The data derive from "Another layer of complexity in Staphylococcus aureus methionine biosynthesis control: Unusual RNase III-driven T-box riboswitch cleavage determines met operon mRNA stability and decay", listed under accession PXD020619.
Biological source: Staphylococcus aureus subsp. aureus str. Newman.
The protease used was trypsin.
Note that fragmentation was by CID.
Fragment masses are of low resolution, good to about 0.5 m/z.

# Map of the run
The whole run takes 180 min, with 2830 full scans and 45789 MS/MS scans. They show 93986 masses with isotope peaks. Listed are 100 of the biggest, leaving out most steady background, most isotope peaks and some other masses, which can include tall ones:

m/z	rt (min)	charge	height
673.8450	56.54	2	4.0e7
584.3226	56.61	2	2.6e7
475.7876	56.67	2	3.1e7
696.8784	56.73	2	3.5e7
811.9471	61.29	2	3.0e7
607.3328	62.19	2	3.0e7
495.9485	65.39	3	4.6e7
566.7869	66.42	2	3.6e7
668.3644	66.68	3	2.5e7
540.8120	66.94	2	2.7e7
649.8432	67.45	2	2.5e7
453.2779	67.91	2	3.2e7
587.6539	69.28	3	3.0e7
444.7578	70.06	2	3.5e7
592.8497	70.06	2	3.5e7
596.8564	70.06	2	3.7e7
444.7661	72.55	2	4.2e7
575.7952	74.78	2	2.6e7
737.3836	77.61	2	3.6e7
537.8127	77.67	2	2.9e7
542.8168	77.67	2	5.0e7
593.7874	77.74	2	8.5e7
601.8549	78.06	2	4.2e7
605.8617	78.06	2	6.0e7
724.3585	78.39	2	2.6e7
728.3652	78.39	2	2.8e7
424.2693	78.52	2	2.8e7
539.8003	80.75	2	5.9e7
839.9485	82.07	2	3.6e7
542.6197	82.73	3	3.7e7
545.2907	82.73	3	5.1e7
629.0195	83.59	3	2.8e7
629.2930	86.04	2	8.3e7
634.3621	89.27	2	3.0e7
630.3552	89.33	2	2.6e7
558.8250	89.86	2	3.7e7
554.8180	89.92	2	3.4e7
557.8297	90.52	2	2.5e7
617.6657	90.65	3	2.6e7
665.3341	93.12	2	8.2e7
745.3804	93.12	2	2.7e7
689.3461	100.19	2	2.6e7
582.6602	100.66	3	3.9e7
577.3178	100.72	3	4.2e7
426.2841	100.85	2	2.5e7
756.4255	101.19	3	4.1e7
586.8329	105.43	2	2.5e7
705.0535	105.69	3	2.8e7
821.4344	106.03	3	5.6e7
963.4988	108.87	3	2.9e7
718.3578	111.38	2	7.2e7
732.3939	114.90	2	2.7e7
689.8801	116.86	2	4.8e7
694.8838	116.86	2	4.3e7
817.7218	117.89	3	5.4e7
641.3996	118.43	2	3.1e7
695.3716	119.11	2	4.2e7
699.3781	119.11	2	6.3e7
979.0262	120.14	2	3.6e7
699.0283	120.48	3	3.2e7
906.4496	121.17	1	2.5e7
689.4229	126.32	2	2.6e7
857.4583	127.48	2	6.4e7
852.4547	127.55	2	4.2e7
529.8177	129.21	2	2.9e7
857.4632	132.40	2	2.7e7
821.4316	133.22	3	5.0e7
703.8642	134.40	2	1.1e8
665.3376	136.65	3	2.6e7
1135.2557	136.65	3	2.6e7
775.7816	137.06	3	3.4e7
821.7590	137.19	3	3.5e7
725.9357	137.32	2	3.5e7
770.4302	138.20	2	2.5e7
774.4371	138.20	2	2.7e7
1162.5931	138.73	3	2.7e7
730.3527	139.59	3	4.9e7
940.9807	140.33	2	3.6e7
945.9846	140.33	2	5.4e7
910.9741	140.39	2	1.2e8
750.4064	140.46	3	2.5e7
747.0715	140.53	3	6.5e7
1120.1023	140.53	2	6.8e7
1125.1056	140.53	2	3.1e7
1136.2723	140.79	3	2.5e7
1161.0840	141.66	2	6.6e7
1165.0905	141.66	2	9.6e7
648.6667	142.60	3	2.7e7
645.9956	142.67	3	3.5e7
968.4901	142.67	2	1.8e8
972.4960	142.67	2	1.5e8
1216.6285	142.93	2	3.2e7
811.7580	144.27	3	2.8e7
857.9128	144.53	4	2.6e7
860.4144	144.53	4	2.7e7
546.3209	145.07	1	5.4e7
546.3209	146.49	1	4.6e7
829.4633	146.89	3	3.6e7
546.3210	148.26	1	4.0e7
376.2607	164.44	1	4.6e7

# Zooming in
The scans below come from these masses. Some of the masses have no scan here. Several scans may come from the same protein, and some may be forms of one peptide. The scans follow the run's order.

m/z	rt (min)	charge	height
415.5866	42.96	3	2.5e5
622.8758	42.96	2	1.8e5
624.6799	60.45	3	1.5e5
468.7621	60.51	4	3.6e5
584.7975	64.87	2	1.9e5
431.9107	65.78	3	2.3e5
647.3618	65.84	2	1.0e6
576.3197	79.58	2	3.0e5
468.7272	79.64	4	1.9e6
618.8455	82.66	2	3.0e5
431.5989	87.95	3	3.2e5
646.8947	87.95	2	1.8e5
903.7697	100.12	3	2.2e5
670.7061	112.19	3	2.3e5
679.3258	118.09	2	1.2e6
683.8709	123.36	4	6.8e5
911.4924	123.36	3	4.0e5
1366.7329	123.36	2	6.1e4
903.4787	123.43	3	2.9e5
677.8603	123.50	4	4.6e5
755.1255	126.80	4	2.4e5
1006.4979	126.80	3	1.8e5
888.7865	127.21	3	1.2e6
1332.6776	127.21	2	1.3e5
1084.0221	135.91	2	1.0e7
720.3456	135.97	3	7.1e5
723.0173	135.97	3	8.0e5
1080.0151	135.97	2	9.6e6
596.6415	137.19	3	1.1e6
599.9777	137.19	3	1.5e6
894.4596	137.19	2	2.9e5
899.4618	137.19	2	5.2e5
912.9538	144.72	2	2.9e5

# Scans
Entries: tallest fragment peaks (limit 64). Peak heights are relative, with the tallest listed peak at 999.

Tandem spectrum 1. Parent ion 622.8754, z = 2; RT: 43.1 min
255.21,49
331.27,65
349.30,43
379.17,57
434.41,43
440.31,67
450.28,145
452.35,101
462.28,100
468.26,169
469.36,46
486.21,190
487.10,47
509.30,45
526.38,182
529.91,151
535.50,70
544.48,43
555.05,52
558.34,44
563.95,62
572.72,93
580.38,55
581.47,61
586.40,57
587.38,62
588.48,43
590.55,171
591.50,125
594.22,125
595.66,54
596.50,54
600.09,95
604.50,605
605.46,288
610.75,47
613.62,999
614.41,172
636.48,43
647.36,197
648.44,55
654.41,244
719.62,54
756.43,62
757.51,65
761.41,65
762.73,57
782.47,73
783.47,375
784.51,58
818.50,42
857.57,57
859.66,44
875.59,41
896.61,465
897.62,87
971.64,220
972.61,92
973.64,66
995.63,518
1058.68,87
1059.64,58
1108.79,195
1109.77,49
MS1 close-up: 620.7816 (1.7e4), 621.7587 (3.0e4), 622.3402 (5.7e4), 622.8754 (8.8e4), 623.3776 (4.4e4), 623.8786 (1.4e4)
Fragment assignments: 469.36 y4, 526.38 y5, 654.41 y6, 783.47 y7, 896.61 y8, 995.63 y9, 1108.79 y10, 555.05 y10(2+), 349.30 b3, 462.28 b4, 591.50 b5, 719.62 b6, 875.59 b8, 452.35 y4-NH3, 509.30 y5-NH3, 331.27 b3-H2O, 857.57 b8-H2O, 971.64 b9-H2O, 434.41 a4, 613.62 prec-H2O(2+), 784.51 y7 13C, 897.62 y8 13C, 1109.77 y10 13C
Putative IDs:
  K(+8)LVIEQGVNAR(+10) (confidence 99%)
Protein: D-alanine--D-alanine ligase (ddl, A6QIS7)

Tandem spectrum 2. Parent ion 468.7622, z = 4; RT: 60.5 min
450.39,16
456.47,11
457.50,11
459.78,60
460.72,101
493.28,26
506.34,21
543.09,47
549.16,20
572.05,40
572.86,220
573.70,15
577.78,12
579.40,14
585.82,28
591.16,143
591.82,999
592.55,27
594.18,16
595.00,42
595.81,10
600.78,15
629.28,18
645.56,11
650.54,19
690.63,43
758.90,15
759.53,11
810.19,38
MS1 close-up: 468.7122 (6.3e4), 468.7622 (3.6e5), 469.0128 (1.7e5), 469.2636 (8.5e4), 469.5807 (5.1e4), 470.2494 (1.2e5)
Fragment assignments: 690.63 y11(2+), 460.72 y11(3+), 549.16 y13(3+), 572.86 y14(3+), 591.82 y15(3+), 493.28 b5
Putative IDs:
  VGAQHPQYVVR(+10)PFIDK(+8) (confidence 85%)
  another sequence or form (confidence 15%)
Protein: N-acetylglucosamine-6-phosphate deacetylase (nagA, A0A0H3K7G5)

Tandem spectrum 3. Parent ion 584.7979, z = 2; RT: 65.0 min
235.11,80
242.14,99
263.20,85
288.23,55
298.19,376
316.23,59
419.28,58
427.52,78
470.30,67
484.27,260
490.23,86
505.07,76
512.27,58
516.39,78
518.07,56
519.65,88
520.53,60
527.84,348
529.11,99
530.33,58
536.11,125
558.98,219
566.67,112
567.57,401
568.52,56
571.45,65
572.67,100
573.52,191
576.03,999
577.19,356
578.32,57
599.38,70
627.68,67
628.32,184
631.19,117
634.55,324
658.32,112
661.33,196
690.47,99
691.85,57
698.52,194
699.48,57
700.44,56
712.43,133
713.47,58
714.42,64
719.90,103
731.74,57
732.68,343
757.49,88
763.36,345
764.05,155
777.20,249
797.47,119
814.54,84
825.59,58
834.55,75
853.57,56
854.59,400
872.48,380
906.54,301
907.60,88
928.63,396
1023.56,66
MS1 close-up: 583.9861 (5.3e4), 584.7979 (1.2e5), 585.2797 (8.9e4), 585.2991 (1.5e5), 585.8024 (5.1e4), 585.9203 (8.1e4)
Fragment assignments: 419.28 y3, 490.23 y4, 577.19 y5, 690.47 y6, 777.20 y7, 906.54 y8, 263.20 b2, 661.33 b6-H2O, 235.11 a2, 576.03 prec-H2O(2+), 578.32 y5 13C, 907.60 y8 13C
Putative IDs:
  YVESLSAYAR(+10) (confidence 99%)
Protein: UvrABC system protein A (uvrA, P63382)

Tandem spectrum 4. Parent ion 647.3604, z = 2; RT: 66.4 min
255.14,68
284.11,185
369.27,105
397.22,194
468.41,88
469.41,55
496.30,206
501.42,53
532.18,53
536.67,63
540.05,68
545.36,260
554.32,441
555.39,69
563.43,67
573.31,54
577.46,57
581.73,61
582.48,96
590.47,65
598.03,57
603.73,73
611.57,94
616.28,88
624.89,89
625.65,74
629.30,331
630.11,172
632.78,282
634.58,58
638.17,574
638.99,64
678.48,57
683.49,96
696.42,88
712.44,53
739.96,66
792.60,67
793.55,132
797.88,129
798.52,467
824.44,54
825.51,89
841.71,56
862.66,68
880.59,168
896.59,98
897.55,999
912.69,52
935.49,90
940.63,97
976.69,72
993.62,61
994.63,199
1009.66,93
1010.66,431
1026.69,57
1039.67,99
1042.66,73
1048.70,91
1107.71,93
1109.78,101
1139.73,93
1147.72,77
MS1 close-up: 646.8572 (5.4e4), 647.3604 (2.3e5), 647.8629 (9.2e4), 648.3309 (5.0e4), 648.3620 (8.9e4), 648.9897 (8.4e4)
Fragment assignments: 554.32 y5, 683.49 y6, 798.52 y7, 897.55 y8, 1010.66 y9, 1109.78 y10, 284.11 b3, 397.22 b4, 496.30 b5, 611.57 b6, 912.69 b9, 1026.69 b10, 1139.73 b11, 880.59 y8-NH3, 993.62 y9-NH3, 1009.66 b10-NH3, 369.27 a4, 468.41 a5, 712.44 a7, 638.17 prec-H2O(2+)
Putative IDs:
  SPVIVDETANIK(+8) (confidence 99%)
Protein: Aldehyde dehydrogenase (NWMN_1858, A0A0H3KDU5)

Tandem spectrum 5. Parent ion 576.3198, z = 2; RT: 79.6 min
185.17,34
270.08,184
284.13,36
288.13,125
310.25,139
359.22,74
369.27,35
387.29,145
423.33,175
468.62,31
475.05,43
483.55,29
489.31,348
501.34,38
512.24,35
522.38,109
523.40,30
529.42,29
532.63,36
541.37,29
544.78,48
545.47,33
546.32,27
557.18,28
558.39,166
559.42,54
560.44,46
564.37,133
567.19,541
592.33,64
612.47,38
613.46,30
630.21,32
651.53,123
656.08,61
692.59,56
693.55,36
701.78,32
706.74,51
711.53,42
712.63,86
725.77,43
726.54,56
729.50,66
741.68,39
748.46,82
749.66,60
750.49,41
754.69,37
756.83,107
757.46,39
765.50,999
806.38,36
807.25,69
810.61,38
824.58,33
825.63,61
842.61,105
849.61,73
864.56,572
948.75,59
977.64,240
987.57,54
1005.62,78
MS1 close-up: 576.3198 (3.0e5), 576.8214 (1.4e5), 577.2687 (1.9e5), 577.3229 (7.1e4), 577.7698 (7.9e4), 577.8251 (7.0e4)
Fragment assignments: 310.25 y2, 423.33 y3, 522.38 y4, 651.53 y5, 765.50 y6, 864.56 y7, 977.64 y8, 489.31 y8(2+), 288.13 b3, 387.29 b4, 501.34 b5, 729.50 b7, 842.61 b8, 1005.62 b9, 748.46 y6-NH3, 270.08 b3-H2O, 369.27 b4-H2O, 711.53 b7-H2O, 824.58 b8-H2O, 987.57 b9-H2O, 359.22 a4, 567.19 prec-H2O(2+), 523.40 y4 13C
Putative IDs:
  SSLVNEVLYK (confidence 99%)
Protein: UvrABC system protein A (uvrA, P63382)

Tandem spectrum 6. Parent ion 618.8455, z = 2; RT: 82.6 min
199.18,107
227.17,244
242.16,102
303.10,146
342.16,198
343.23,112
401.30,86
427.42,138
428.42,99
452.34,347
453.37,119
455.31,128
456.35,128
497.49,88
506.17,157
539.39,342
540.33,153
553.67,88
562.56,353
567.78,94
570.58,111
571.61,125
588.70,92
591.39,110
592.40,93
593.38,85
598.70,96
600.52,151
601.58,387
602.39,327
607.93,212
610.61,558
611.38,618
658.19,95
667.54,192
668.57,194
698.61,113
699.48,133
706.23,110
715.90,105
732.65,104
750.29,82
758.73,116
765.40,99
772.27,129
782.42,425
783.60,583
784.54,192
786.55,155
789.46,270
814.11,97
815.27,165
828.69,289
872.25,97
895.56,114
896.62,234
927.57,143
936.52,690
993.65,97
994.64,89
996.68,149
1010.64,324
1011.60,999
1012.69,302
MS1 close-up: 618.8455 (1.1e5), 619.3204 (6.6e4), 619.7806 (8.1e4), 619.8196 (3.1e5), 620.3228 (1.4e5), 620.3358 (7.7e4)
Fragment assignments: 242.16 y2, 452.34 y4, 539.39 y5, 667.54 y6, 782.42 y7, 895.56 y8, 1010.64 y9, 562.56 y10(2+), 227.17 b2, 342.16 b3, 455.31 b4, 698.61 b6, 765.40 y7-NH3, 199.18 a2, 427.42 a4, 453.37 y4 13C, 540.33 y5 13C
Putative IDs:
  IIDIDQSPIGR(+10) (confidence 99%)
Protein: UvrABC system protein A (uvrA, P63382)

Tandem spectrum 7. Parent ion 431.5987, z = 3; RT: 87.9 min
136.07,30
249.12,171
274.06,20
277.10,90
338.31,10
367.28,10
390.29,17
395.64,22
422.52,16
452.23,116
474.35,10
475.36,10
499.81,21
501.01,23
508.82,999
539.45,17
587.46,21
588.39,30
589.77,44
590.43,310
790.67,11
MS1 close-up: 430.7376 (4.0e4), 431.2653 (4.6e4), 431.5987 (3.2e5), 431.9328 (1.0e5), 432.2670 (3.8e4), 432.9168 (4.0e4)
Fragment assignments: 367.28 y3, 539.45 y5, 395.64 y7(2+), 452.23 y8(2+), 508.82 y9(2+), 590.43 y10(2+), 277.10 b2, 390.29 b3, 499.81 y9-H2O(2+), 249.12 a2, 136.07 immonium Y
Putative IDs:
  LYLLDK(+8)GDVLK(+8) (confidence 99%)
Protein: Allophanate hydrolase subunit 2 (NWMN_0686, A0A0H3KF20)

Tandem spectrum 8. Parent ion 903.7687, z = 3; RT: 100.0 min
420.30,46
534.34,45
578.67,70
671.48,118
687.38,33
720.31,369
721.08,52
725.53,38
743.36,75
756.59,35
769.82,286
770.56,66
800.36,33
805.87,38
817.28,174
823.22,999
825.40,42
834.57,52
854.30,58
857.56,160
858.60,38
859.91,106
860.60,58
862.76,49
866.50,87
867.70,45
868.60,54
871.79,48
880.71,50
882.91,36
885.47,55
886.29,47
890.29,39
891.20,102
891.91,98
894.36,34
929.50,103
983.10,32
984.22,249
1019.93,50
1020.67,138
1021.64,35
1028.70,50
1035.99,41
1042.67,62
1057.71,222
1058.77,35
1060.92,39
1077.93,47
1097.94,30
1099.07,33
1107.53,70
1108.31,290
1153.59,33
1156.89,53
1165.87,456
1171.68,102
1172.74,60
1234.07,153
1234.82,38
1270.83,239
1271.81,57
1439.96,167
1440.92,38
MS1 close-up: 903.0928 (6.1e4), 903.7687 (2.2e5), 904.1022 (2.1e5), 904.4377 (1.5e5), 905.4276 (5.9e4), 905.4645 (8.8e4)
Fragment assignments: 671.48 y6, 857.56 y7, 1020.67 y8, 1439.96 y12, 769.82 y13(2+), 834.57 y14(2+), 891.20 y15(2+), 984.22 y17(2+), 1057.71 y18(2+), 1108.31 y19(2+), 1165.87 y20(2+), 1234.07 y21(2+), 823.22 y21(3+), 866.50 y22(3+), 743.36 b6, 800.36 b7, 929.50 b8, 1042.67 b9, 1171.68 b10, 1270.83 b11, 725.53 b6-H2O, 1153.59 b10-H2O, 720.31 b13(2+) or y12(2+), 858.60 y7 13C, 1021.64 y8 13C, 1172.74 b10 13C, 1440.92 y12 13C
Putative IDs:
  IEHDTFGEIEVPADK(+8)YWGAQTER(+10) (confidence 99%)
Protein: Fumarate hydratase class II (fumC, P64172)

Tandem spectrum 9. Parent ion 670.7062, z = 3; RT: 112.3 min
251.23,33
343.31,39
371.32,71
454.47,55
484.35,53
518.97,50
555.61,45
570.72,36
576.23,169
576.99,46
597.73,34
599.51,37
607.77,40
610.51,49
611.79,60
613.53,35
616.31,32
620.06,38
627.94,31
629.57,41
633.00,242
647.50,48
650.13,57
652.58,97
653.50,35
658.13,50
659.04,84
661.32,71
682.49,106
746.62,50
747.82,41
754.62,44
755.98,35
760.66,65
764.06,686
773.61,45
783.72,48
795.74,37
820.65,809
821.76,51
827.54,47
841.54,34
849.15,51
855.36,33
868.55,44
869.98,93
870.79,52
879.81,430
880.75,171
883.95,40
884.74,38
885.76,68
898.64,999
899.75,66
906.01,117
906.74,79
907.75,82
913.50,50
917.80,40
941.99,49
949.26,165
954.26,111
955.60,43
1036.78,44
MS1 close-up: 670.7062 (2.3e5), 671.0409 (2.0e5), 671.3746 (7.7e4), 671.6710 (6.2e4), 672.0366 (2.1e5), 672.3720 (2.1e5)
Fragment assignments: 610.51 y5, 907.75 y8, 518.97 y9(2+), 576.23 y10(2+), 633.00 y11(2+), 682.49 y12(2+), 764.06 y13(2+), 820.65 y14(2+), 869.98 y15(2+), 898.64 y16(2+), 949.26 y17(2+), 371.32 b4, 484.35 b5, 647.50 b6, 746.62 b7, 841.54 b8-H2O
Putative IDs:
  LTGVLYVLDEPSIGLHQR (confidence 99%)
Protein: UvrABC system protein A (uvrA, P63382)

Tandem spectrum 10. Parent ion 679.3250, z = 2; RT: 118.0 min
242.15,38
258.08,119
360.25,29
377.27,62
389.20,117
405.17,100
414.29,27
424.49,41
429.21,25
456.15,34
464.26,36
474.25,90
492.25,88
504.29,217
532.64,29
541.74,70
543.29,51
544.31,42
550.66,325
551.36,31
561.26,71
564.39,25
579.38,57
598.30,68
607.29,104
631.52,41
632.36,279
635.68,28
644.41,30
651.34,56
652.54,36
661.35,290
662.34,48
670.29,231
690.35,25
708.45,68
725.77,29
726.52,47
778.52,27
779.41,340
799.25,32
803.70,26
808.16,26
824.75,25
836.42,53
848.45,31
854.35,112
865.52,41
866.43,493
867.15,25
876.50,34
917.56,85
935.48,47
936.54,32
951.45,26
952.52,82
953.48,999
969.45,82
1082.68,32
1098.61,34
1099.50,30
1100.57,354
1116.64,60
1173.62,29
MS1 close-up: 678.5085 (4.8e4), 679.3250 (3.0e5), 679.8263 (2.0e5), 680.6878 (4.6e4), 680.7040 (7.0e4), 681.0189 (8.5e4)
Fragment assignments: 242.15 y2, 389.20 y3, 504.29 y4, 632.36 y5, 779.41 y6, 866.43 y7, 953.48 y8, 1100.57 y9, 550.66 y9(2+), 607.29 y10(2+), 258.08 b3, 405.17 b4, 492.25 b5, 579.38 b6, 726.52 b7, 854.35 b8, 969.45 b9, 1116.64 b10, 1173.62 b11, 848.45 y7-H2O, 935.48 y8-H2O, 474.25 b5-H2O, 561.26 b6-H2O, 708.45 b7-H2O, 836.42 b8-H2O, 951.45 b9-H2O, 952.52 b9-NH3, 1098.61 b10-H2O, 377.27 a4, 464.26 a5, 670.29 prec-H2O(2+), 936.54 y8-H2O 13C
Putative IDs:
  SGLFSSFQDFGR(+10) (confidence 99%)
Protein: Allophanate hydrolase subunit 2 (NWMN_0686, A0A0H3KF20)

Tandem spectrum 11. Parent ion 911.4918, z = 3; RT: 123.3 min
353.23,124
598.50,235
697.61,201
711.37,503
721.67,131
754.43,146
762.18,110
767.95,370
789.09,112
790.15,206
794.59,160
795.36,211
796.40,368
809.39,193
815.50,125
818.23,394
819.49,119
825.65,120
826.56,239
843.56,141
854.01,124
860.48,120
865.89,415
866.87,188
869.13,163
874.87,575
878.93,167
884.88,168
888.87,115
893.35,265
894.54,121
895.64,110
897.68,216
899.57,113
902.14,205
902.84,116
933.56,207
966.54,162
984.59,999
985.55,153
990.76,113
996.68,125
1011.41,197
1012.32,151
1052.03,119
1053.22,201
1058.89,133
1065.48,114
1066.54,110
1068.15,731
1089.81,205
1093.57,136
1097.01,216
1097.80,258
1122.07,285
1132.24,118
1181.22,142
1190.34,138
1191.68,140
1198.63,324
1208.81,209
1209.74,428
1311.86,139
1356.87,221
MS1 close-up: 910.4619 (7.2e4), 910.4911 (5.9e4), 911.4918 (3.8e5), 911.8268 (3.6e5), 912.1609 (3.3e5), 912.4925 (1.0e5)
Fragment assignments: 598.50 y5, 826.56 y7, 897.68 y8, 984.59 y9, 1097.80 y10, 1198.63 y11, 1311.86 y12, 1209.74 b11, 767.95 b14(2+), 874.87 b16(2+), 1068.15 b20(2+), 1190.34 b22(2+), 966.54 y9-H2O, 1191.68 b11-H2O, 711.37 y6 or b13(2+), 985.55 y9 13C
Putative IDs:
  K(+8)FNSDASK(+8)EEGIVLTISADLPFAQK(+8) (confidence 90%)
Protein: a variant or close relative of Thiol peroxidase (tpx, P66954)

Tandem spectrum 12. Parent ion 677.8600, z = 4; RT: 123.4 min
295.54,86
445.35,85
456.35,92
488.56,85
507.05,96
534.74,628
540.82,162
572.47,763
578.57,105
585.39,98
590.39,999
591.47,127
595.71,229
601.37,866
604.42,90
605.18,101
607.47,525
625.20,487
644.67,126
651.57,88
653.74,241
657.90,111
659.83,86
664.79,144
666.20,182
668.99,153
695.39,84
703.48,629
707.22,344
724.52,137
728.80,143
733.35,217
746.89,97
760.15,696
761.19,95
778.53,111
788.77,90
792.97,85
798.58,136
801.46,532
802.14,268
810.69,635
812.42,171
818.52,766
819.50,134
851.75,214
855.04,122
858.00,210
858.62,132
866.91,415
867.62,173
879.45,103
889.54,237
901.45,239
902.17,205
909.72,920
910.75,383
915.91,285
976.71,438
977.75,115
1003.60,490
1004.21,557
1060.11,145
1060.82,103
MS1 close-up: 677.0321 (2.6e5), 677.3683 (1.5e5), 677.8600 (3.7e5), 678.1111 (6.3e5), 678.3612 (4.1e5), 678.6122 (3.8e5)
Fragment assignments: 590.39 y5, 703.48 y6, 818.52 y7, 889.54 y8, 445.35 y8(2+), 976.71 y9, 851.75 y16(2+), 760.15 b14(2+), 810.69 b15(2+), 866.91 b16(2+), 607.47 b17(3+), 1003.60 b19(2+), 1060.11 b20(2+), 707.22 b20(3+), 733.35 b7-NH3, 858.00 b16-H2O(2+), 653.74 b12(2+) or y18(3+), 801.46 b15-H2O(2+) or y7-NH3, 591.47 y5 13C, 819.50 y7 13C, 977.75 y9 13C
Putative IDs:
  KFNSDASKEEGIVLTISADLPFAQK (confidence 99%)
Protein: a variant or close relative of Thiol peroxidase (tpx, P66954)

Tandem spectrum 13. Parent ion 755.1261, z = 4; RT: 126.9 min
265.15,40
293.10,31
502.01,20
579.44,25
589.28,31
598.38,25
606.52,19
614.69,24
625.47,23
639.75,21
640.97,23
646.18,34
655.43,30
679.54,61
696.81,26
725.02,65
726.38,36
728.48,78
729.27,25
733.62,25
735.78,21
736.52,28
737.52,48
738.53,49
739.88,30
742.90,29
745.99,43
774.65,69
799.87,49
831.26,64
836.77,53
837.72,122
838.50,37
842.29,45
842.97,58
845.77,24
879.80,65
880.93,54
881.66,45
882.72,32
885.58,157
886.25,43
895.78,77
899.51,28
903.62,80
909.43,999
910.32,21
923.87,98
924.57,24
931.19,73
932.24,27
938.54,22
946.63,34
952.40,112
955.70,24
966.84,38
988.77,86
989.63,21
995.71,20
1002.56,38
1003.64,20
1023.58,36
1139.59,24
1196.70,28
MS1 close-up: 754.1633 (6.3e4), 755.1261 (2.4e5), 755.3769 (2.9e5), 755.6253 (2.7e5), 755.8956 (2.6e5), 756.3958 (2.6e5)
Fragment assignments: 598.38 y5, 899.51 y8, 725.02 y13(2+), 774.65 y14(2+), 931.19 y17(2+), 1023.58 y19(2+), 885.58 y24(3+), 909.43 y25(3+), 952.40 y26(3+), 293.10 b2, 735.78 b13(2+), 265.15 a2
Putative IDs:
  YEAEQDVHNAAEIVGIHLEGPFISENK(+8) (confidence 99%)
Protein: N-acetylglucosamine-6-phosphate deacetylase (nagA, A0A0H3K7G5)

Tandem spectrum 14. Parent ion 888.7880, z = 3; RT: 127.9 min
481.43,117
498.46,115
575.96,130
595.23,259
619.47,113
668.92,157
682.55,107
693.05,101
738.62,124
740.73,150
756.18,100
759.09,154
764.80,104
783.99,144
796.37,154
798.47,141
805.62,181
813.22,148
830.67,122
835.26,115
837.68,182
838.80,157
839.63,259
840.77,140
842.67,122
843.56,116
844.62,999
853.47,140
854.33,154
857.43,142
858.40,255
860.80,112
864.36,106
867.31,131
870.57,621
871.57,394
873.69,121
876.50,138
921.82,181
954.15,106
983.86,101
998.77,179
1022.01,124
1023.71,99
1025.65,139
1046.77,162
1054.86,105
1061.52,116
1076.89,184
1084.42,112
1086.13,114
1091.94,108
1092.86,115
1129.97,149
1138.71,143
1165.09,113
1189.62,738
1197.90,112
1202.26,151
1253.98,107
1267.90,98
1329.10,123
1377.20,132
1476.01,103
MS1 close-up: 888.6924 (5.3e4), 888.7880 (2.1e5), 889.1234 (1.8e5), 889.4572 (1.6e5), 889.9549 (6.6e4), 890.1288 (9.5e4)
Fragment assignments: 830.67 y8, 1189.62 y11, 668.92 y12(2+), 805.62 y15(2+), 1084.42 y20(2+), 498.46 b4, 839.63 b7, 1476.01 b13, 738.62 b13(2+), 844.62 b15(2+), 1046.77 b19(2+), 1138.71 b21(2+), 481.43 b4-NH3, 840.77 b7 13C
Putative IDs:
  VVYK(+8)EIVSEGTDFPDFDAALAAYK(+8) (confidence 85%)
  another sequence or form (confidence 15%)
Protein: Thiol peroxidase (tpx, P66954)

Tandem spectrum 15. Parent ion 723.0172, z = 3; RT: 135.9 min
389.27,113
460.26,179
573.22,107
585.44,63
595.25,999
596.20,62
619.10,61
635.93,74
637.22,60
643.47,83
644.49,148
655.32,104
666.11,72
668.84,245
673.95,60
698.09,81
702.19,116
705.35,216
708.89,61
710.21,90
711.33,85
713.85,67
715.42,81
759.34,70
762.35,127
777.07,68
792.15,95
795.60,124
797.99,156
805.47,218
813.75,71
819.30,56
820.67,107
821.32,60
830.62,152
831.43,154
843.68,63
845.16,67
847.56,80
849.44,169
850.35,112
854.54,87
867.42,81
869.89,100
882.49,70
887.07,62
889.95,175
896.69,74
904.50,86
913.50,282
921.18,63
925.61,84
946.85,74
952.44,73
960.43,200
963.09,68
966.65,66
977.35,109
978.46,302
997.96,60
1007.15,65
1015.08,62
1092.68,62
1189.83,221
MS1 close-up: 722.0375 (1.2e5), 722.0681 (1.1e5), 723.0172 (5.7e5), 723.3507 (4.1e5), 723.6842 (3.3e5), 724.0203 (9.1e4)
Against scan 14, the neutral mass is about 497.31 Da lighter. The peaks in common include scan 14's y8, y11, y12(2+) and y15(2+). Moved by the same mass, divided by the ion's charge: scan 14's b13 to 978.46 (b9 here), b19(2+) to 797.99 (b15(2+) here), b21(2+) to 889.95 (b17(2+) here).
Fragment assignments: 389.27 y3, 460.26 y4, 573.22 y5, 644.49 y6, 715.42 y7, 830.62 y8, 977.35 y9, 1092.68 y10, 1189.83 y11, 595.25 y11(2+), 668.84 y12(2+), 777.07 y14(2+), 805.47 y15(2+), 869.89 y16(2+), 913.50 y17(2+), 963.09 y18(2+), 831.43 b8, 978.46 b9, 762.35 b14(2+), 797.99 b15(2+), 854.54 b16(2+), 889.95 b17(2+), 925.61 b18(2+), 1007.15 b19(2+), 997.96 b19-H2O(2+), 960.43 b9-H2O or y9-NH3
Putative IDs:
  EIVSEGTDFPDFDAALAAYK(+8) (confidence 99%)
Protein: Thiol peroxidase (tpx, P66954)

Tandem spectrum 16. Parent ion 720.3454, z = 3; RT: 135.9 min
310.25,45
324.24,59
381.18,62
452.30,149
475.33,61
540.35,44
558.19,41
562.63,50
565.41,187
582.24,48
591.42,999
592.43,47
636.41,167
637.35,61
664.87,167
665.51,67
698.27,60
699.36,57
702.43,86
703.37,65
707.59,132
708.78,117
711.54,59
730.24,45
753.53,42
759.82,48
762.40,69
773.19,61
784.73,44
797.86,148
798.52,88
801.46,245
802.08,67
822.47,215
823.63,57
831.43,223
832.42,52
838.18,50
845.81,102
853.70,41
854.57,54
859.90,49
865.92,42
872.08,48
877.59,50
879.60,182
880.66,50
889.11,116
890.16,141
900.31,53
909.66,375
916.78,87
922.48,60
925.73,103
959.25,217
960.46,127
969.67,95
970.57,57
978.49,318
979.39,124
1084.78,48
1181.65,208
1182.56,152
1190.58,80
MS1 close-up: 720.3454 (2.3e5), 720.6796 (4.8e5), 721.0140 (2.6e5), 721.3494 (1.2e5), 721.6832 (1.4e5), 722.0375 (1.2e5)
Compared with scan 15, this peptide measures about 8.02 Da lighter. Recurring here: that scan's b8, b9, b14(2+), b15(2+), b16(2+), b17(2+) and b18(2+). Moved by the same mass: that scan's y3 to 381.18, y4 to 452.30, y5 to 565.41, y6 to 636.41, y7 to 707.59.
Fragment assignments: 310.25 y2, 381.18 y3, 452.30 y4, 565.41 y5, 636.41 y6, 707.59 y7, 822.47 y8, 969.67 y9, 1181.65 y11, 591.42 y11(2+), 664.87 y12(2+), 801.46 y15(2+), 865.92 y16(2+), 909.66 y17(2+), 959.25 y18(2+), 558.19 b5, 831.43 b8, 978.49 b9, 1190.58 b11, 762.40 b14(2+), 797.86 b15(2+), 854.57 b16(2+), 890.16 b17(2+), 925.73 b18(2+), 324.24 b3-H2O, 540.35 b5-H2O, 637.35 y6 13C, 823.63 y8 13C, 832.42 b8 13C, 970.57 y9 13C, 979.39 b9 13C, 1182.56 y11 13C
Putative IDs:
  EIVSEGTDFPDFDAALAAYK (confidence 99%)
Protein: Thiol peroxidase (tpx, P66954)

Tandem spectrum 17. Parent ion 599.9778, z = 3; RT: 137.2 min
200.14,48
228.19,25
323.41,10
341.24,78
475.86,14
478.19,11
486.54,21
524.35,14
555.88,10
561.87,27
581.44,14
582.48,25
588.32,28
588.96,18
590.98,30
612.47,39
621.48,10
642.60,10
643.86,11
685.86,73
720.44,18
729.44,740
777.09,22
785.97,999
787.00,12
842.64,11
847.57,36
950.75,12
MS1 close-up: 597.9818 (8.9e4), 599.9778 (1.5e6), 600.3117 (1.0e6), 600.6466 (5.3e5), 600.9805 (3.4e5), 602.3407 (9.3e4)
Fragment assignments: 561.87 y9(2+), 612.47 y10(2+), 685.86 y11(2+), 729.44 y12(2+), 785.97 y13(2+), 228.19 b2, 341.24 b3, 777.09 y13-H2O(2+), 200.14 a2
Putative IDs:
  NLISFTGDTLDHLWR(+10) (confidence 99%)
Protein: N-acetylglucosamine-6-phosphate deacetylase (nagA, A0A0H3K7G5)

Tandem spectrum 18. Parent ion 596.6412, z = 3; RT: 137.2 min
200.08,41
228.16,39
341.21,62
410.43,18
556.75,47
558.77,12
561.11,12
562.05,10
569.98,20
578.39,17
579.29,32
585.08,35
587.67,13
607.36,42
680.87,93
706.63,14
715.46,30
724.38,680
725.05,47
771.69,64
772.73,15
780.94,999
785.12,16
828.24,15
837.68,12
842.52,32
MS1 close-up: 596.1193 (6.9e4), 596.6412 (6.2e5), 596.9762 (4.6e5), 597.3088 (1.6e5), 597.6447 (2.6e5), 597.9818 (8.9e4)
Compared with scan 17, this peptide measures about 10.01 Da lighter. The peaks in common include scan 17's b2 and b3. Shifted by that mass, divided by the ion's charge: that scan's y9(2+) to 556.75, y10(2+) to 607.36, y11(2+) to 680.87, y12(2+) to 724.38, y13(2+) to 780.94.
Fragment assignments: 556.75 y9(2+), 607.36 y10(2+), 680.87 y11(2+), 724.38 y12(2+), 780.94 y13(2+), 228.16 b2, 341.21 b3, 200.08 a2
Putative IDs:
  NLISFTGDTLDHLWR (confidence 90%)
Protein: N-acetylglucosamine-6-phosphate deacetylase (nagA, A0A0H3K7G5)

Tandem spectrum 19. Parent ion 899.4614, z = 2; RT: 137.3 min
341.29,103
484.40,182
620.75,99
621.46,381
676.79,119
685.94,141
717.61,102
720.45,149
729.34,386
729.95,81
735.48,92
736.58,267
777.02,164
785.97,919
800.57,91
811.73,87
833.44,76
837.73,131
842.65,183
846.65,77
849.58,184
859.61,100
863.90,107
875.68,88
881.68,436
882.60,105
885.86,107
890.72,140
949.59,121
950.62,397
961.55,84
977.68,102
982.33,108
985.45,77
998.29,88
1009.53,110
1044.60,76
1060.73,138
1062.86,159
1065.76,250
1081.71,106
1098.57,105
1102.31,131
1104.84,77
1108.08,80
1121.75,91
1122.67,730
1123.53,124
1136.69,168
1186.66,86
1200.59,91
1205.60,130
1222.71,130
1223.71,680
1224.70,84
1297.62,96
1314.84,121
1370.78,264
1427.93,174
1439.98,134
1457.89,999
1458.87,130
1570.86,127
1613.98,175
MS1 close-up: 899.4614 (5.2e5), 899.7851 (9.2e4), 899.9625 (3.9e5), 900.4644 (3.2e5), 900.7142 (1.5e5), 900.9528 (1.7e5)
The same neutral mass as scan 17, at another charge and at about the same time. Shared peaks include that scan's b3, y11(2+), y12(2+) and y13(2+).
Fragment assignments: 484.40 y3, 621.46 y4, 736.58 y5, 849.58 y6, 950.62 y7, 1065.76 y8, 1122.67 y9, 1223.71 y10, 1370.78 y11, 685.94 y11(2+), 1457.89 y12, 729.34 y12(2+), 1570.86 y13, 785.97 y13(2+), 842.65 y14(2+), 341.29 b3, 949.59 b9, 1314.84 b12, 1427.93 b13, 1613.98 b14, 1104.84 y9-H2O, 833.44 y14-H2O(2+), 1044.60 b10-H2O, 1297.62 b12-NH3, 890.72 prec-H2O(2+), 1123.53 y9 13C, 1224.70 y10 13C, 1458.87 y12 13C
Putative IDs:
  NLISFTGDTLDHLWR(+10) (confidence 99%)
Protein: N-acetylglucosamine-6-phosphate deacetylase (nagA, A0A0H3K7G5)

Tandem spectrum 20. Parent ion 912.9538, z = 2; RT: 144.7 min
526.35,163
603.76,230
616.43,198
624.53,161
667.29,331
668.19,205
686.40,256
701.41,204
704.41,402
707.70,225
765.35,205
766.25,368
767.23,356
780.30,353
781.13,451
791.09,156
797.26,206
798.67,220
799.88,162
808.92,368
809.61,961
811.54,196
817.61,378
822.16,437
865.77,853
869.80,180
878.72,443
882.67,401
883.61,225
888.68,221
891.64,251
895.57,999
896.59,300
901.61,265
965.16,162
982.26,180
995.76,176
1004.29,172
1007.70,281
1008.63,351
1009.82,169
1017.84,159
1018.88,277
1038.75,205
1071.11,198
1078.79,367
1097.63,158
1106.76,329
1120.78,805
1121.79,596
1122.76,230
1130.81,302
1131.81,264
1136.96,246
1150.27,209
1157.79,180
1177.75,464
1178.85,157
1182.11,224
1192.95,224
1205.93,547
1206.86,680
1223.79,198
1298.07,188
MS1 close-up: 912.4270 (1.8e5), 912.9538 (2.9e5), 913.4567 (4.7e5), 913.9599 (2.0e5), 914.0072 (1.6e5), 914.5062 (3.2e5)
Fragment assignments: 704.41 y6, 817.61 y7, 888.68 y8, 1130.81 y10, 869.80 y15(2+), 1008.63 b9, 1009.82 b9 13C, 1131.81 y10 13C
Putative IDs:
  SYESDILEALYTDLGK(+8) (confidence 50%)
  another sequence or form (confidence 50%)
Protein: Aldehyde dehydrogenase (NWMN_1858, A0A0H3KDU5), if the peptide is right

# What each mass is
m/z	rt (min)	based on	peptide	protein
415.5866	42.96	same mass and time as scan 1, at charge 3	K(+8)LVIEQGVNAR(+10)	ddl
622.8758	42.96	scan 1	K(+8)LVIEQGVNAR(+10)	ddl
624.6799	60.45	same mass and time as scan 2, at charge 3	VGAQHPQYVVR(+10)PFIDK(+8)	nagA
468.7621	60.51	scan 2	VGAQHPQYVVR(+10)PFIDK(+8)	nagA
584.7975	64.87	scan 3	YVESLSAYAR(+10)	uvrA
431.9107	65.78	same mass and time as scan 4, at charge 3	SPVIVDETANIK(+8)	Aldehyde dehydrogenase (A0A0H3KDU5)
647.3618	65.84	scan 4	SPVIVDETANIK(+8)	Aldehyde dehydrogenase (A0A0H3KDU5)
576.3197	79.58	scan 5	SSLVNEVLYK	uvrA
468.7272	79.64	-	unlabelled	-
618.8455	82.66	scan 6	IIDIDQSPIGR(+10)	uvrA
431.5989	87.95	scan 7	LYLLDK(+8)GDVLK(+8)	Allophanate hydrolase subunit 2 (A0A0H3KF20)
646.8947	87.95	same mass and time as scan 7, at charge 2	LYLLDK(+8)GDVLK(+8)	Allophanate hydrolase subunit 2 (A0A0H3KF20)
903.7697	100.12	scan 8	IEHDTFGEIEVPADK(+8)YWGAQTER(+10)	fumC
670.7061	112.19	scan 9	LTGVLYVLDEPSIGLHQR	uvrA
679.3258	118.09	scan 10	SGLFSSFQDFGR(+10)	Allophanate hydrolase subunit 2 (A0A0H3KF20)
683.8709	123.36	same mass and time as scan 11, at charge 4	K(+8)FNSDASK(+8)EEGIVLTISADLPFAQK(+8)	a variant or close relative of tpx
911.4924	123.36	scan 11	K(+8)FNSDASK(+8)EEGIVLTISADLPFAQK(+8)	a variant or close relative of tpx
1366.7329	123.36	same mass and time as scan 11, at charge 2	K(+8)FNSDASK(+8)EEGIVLTISADLPFAQK(+8)	a variant or close relative of tpx
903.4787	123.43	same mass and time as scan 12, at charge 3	KFNSDASKEEGIVLTISADLPFAQK	a variant or close relative of tpx
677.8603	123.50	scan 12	KFNSDASKEEGIVLTISADLPFAQK	a variant or close relative of tpx
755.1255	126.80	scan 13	YEAEQDVHNAAEIVGIHLEGPFISENK(+8)	nagA
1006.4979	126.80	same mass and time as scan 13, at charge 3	YEAEQDVHNAAEIVGIHLEGPFISENK(+8)	nagA
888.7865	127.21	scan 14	VVYK(+8)EIVSEGTDFPDFDAALAAYK(+8)	tpx
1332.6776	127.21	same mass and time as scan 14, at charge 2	VVYK(+8)EIVSEGTDFPDFDAALAAYK(+8)	tpx
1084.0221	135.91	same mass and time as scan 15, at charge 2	EIVSEGTDFPDFDAALAAYK(+8)	tpx
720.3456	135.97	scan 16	EIVSEGTDFPDFDAALAAYK	tpx
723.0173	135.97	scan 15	EIVSEGTDFPDFDAALAAYK(+8)	tpx
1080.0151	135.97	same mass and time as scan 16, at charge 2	EIVSEGTDFPDFDAALAAYK	tpx
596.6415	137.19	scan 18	NLISFTGDTLDHLWR	nagA
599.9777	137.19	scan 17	NLISFTGDTLDHLWR(+10)	nagA
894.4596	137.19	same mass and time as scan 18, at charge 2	NLISFTGDTLDHLWR	nagA
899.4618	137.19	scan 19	NLISFTGDTLDHLWR(+10)	nagA
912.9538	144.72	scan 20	SYESDILEALYTDLGK(+8) (uncertain)	Aldehyde dehydrogenase (A0A0H3KDU5), if the peptide is right

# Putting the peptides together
- Scans 2, 13, 17, 18 and 19: 3 peptides of N-acetylglucosamine-6-phosphate deacetylase (nagA, A0A0H3K7G5). These scans cover residues 122-164 and 330-344 of its 393 residues.
- Scans 3, 5, 6 and 9: 4 peptides of UvrABC system protein A (uvrA, P63382). These scans cover residues 55-64, 505-522, 646-655 and 683-693 of its 948 residues.
- Scans 7 and 10: 2 peptides of Allophanate hydrolase subunit 2 (NWMN_0686, A0A0H3KF20). These scans cover residues 8-19 and 92-102 of its 334 residues.
- Scans 11, 12, 14, 15 and 16: 3 peptides of Thiol peroxidase (tpx, P66954) or of its close relatives.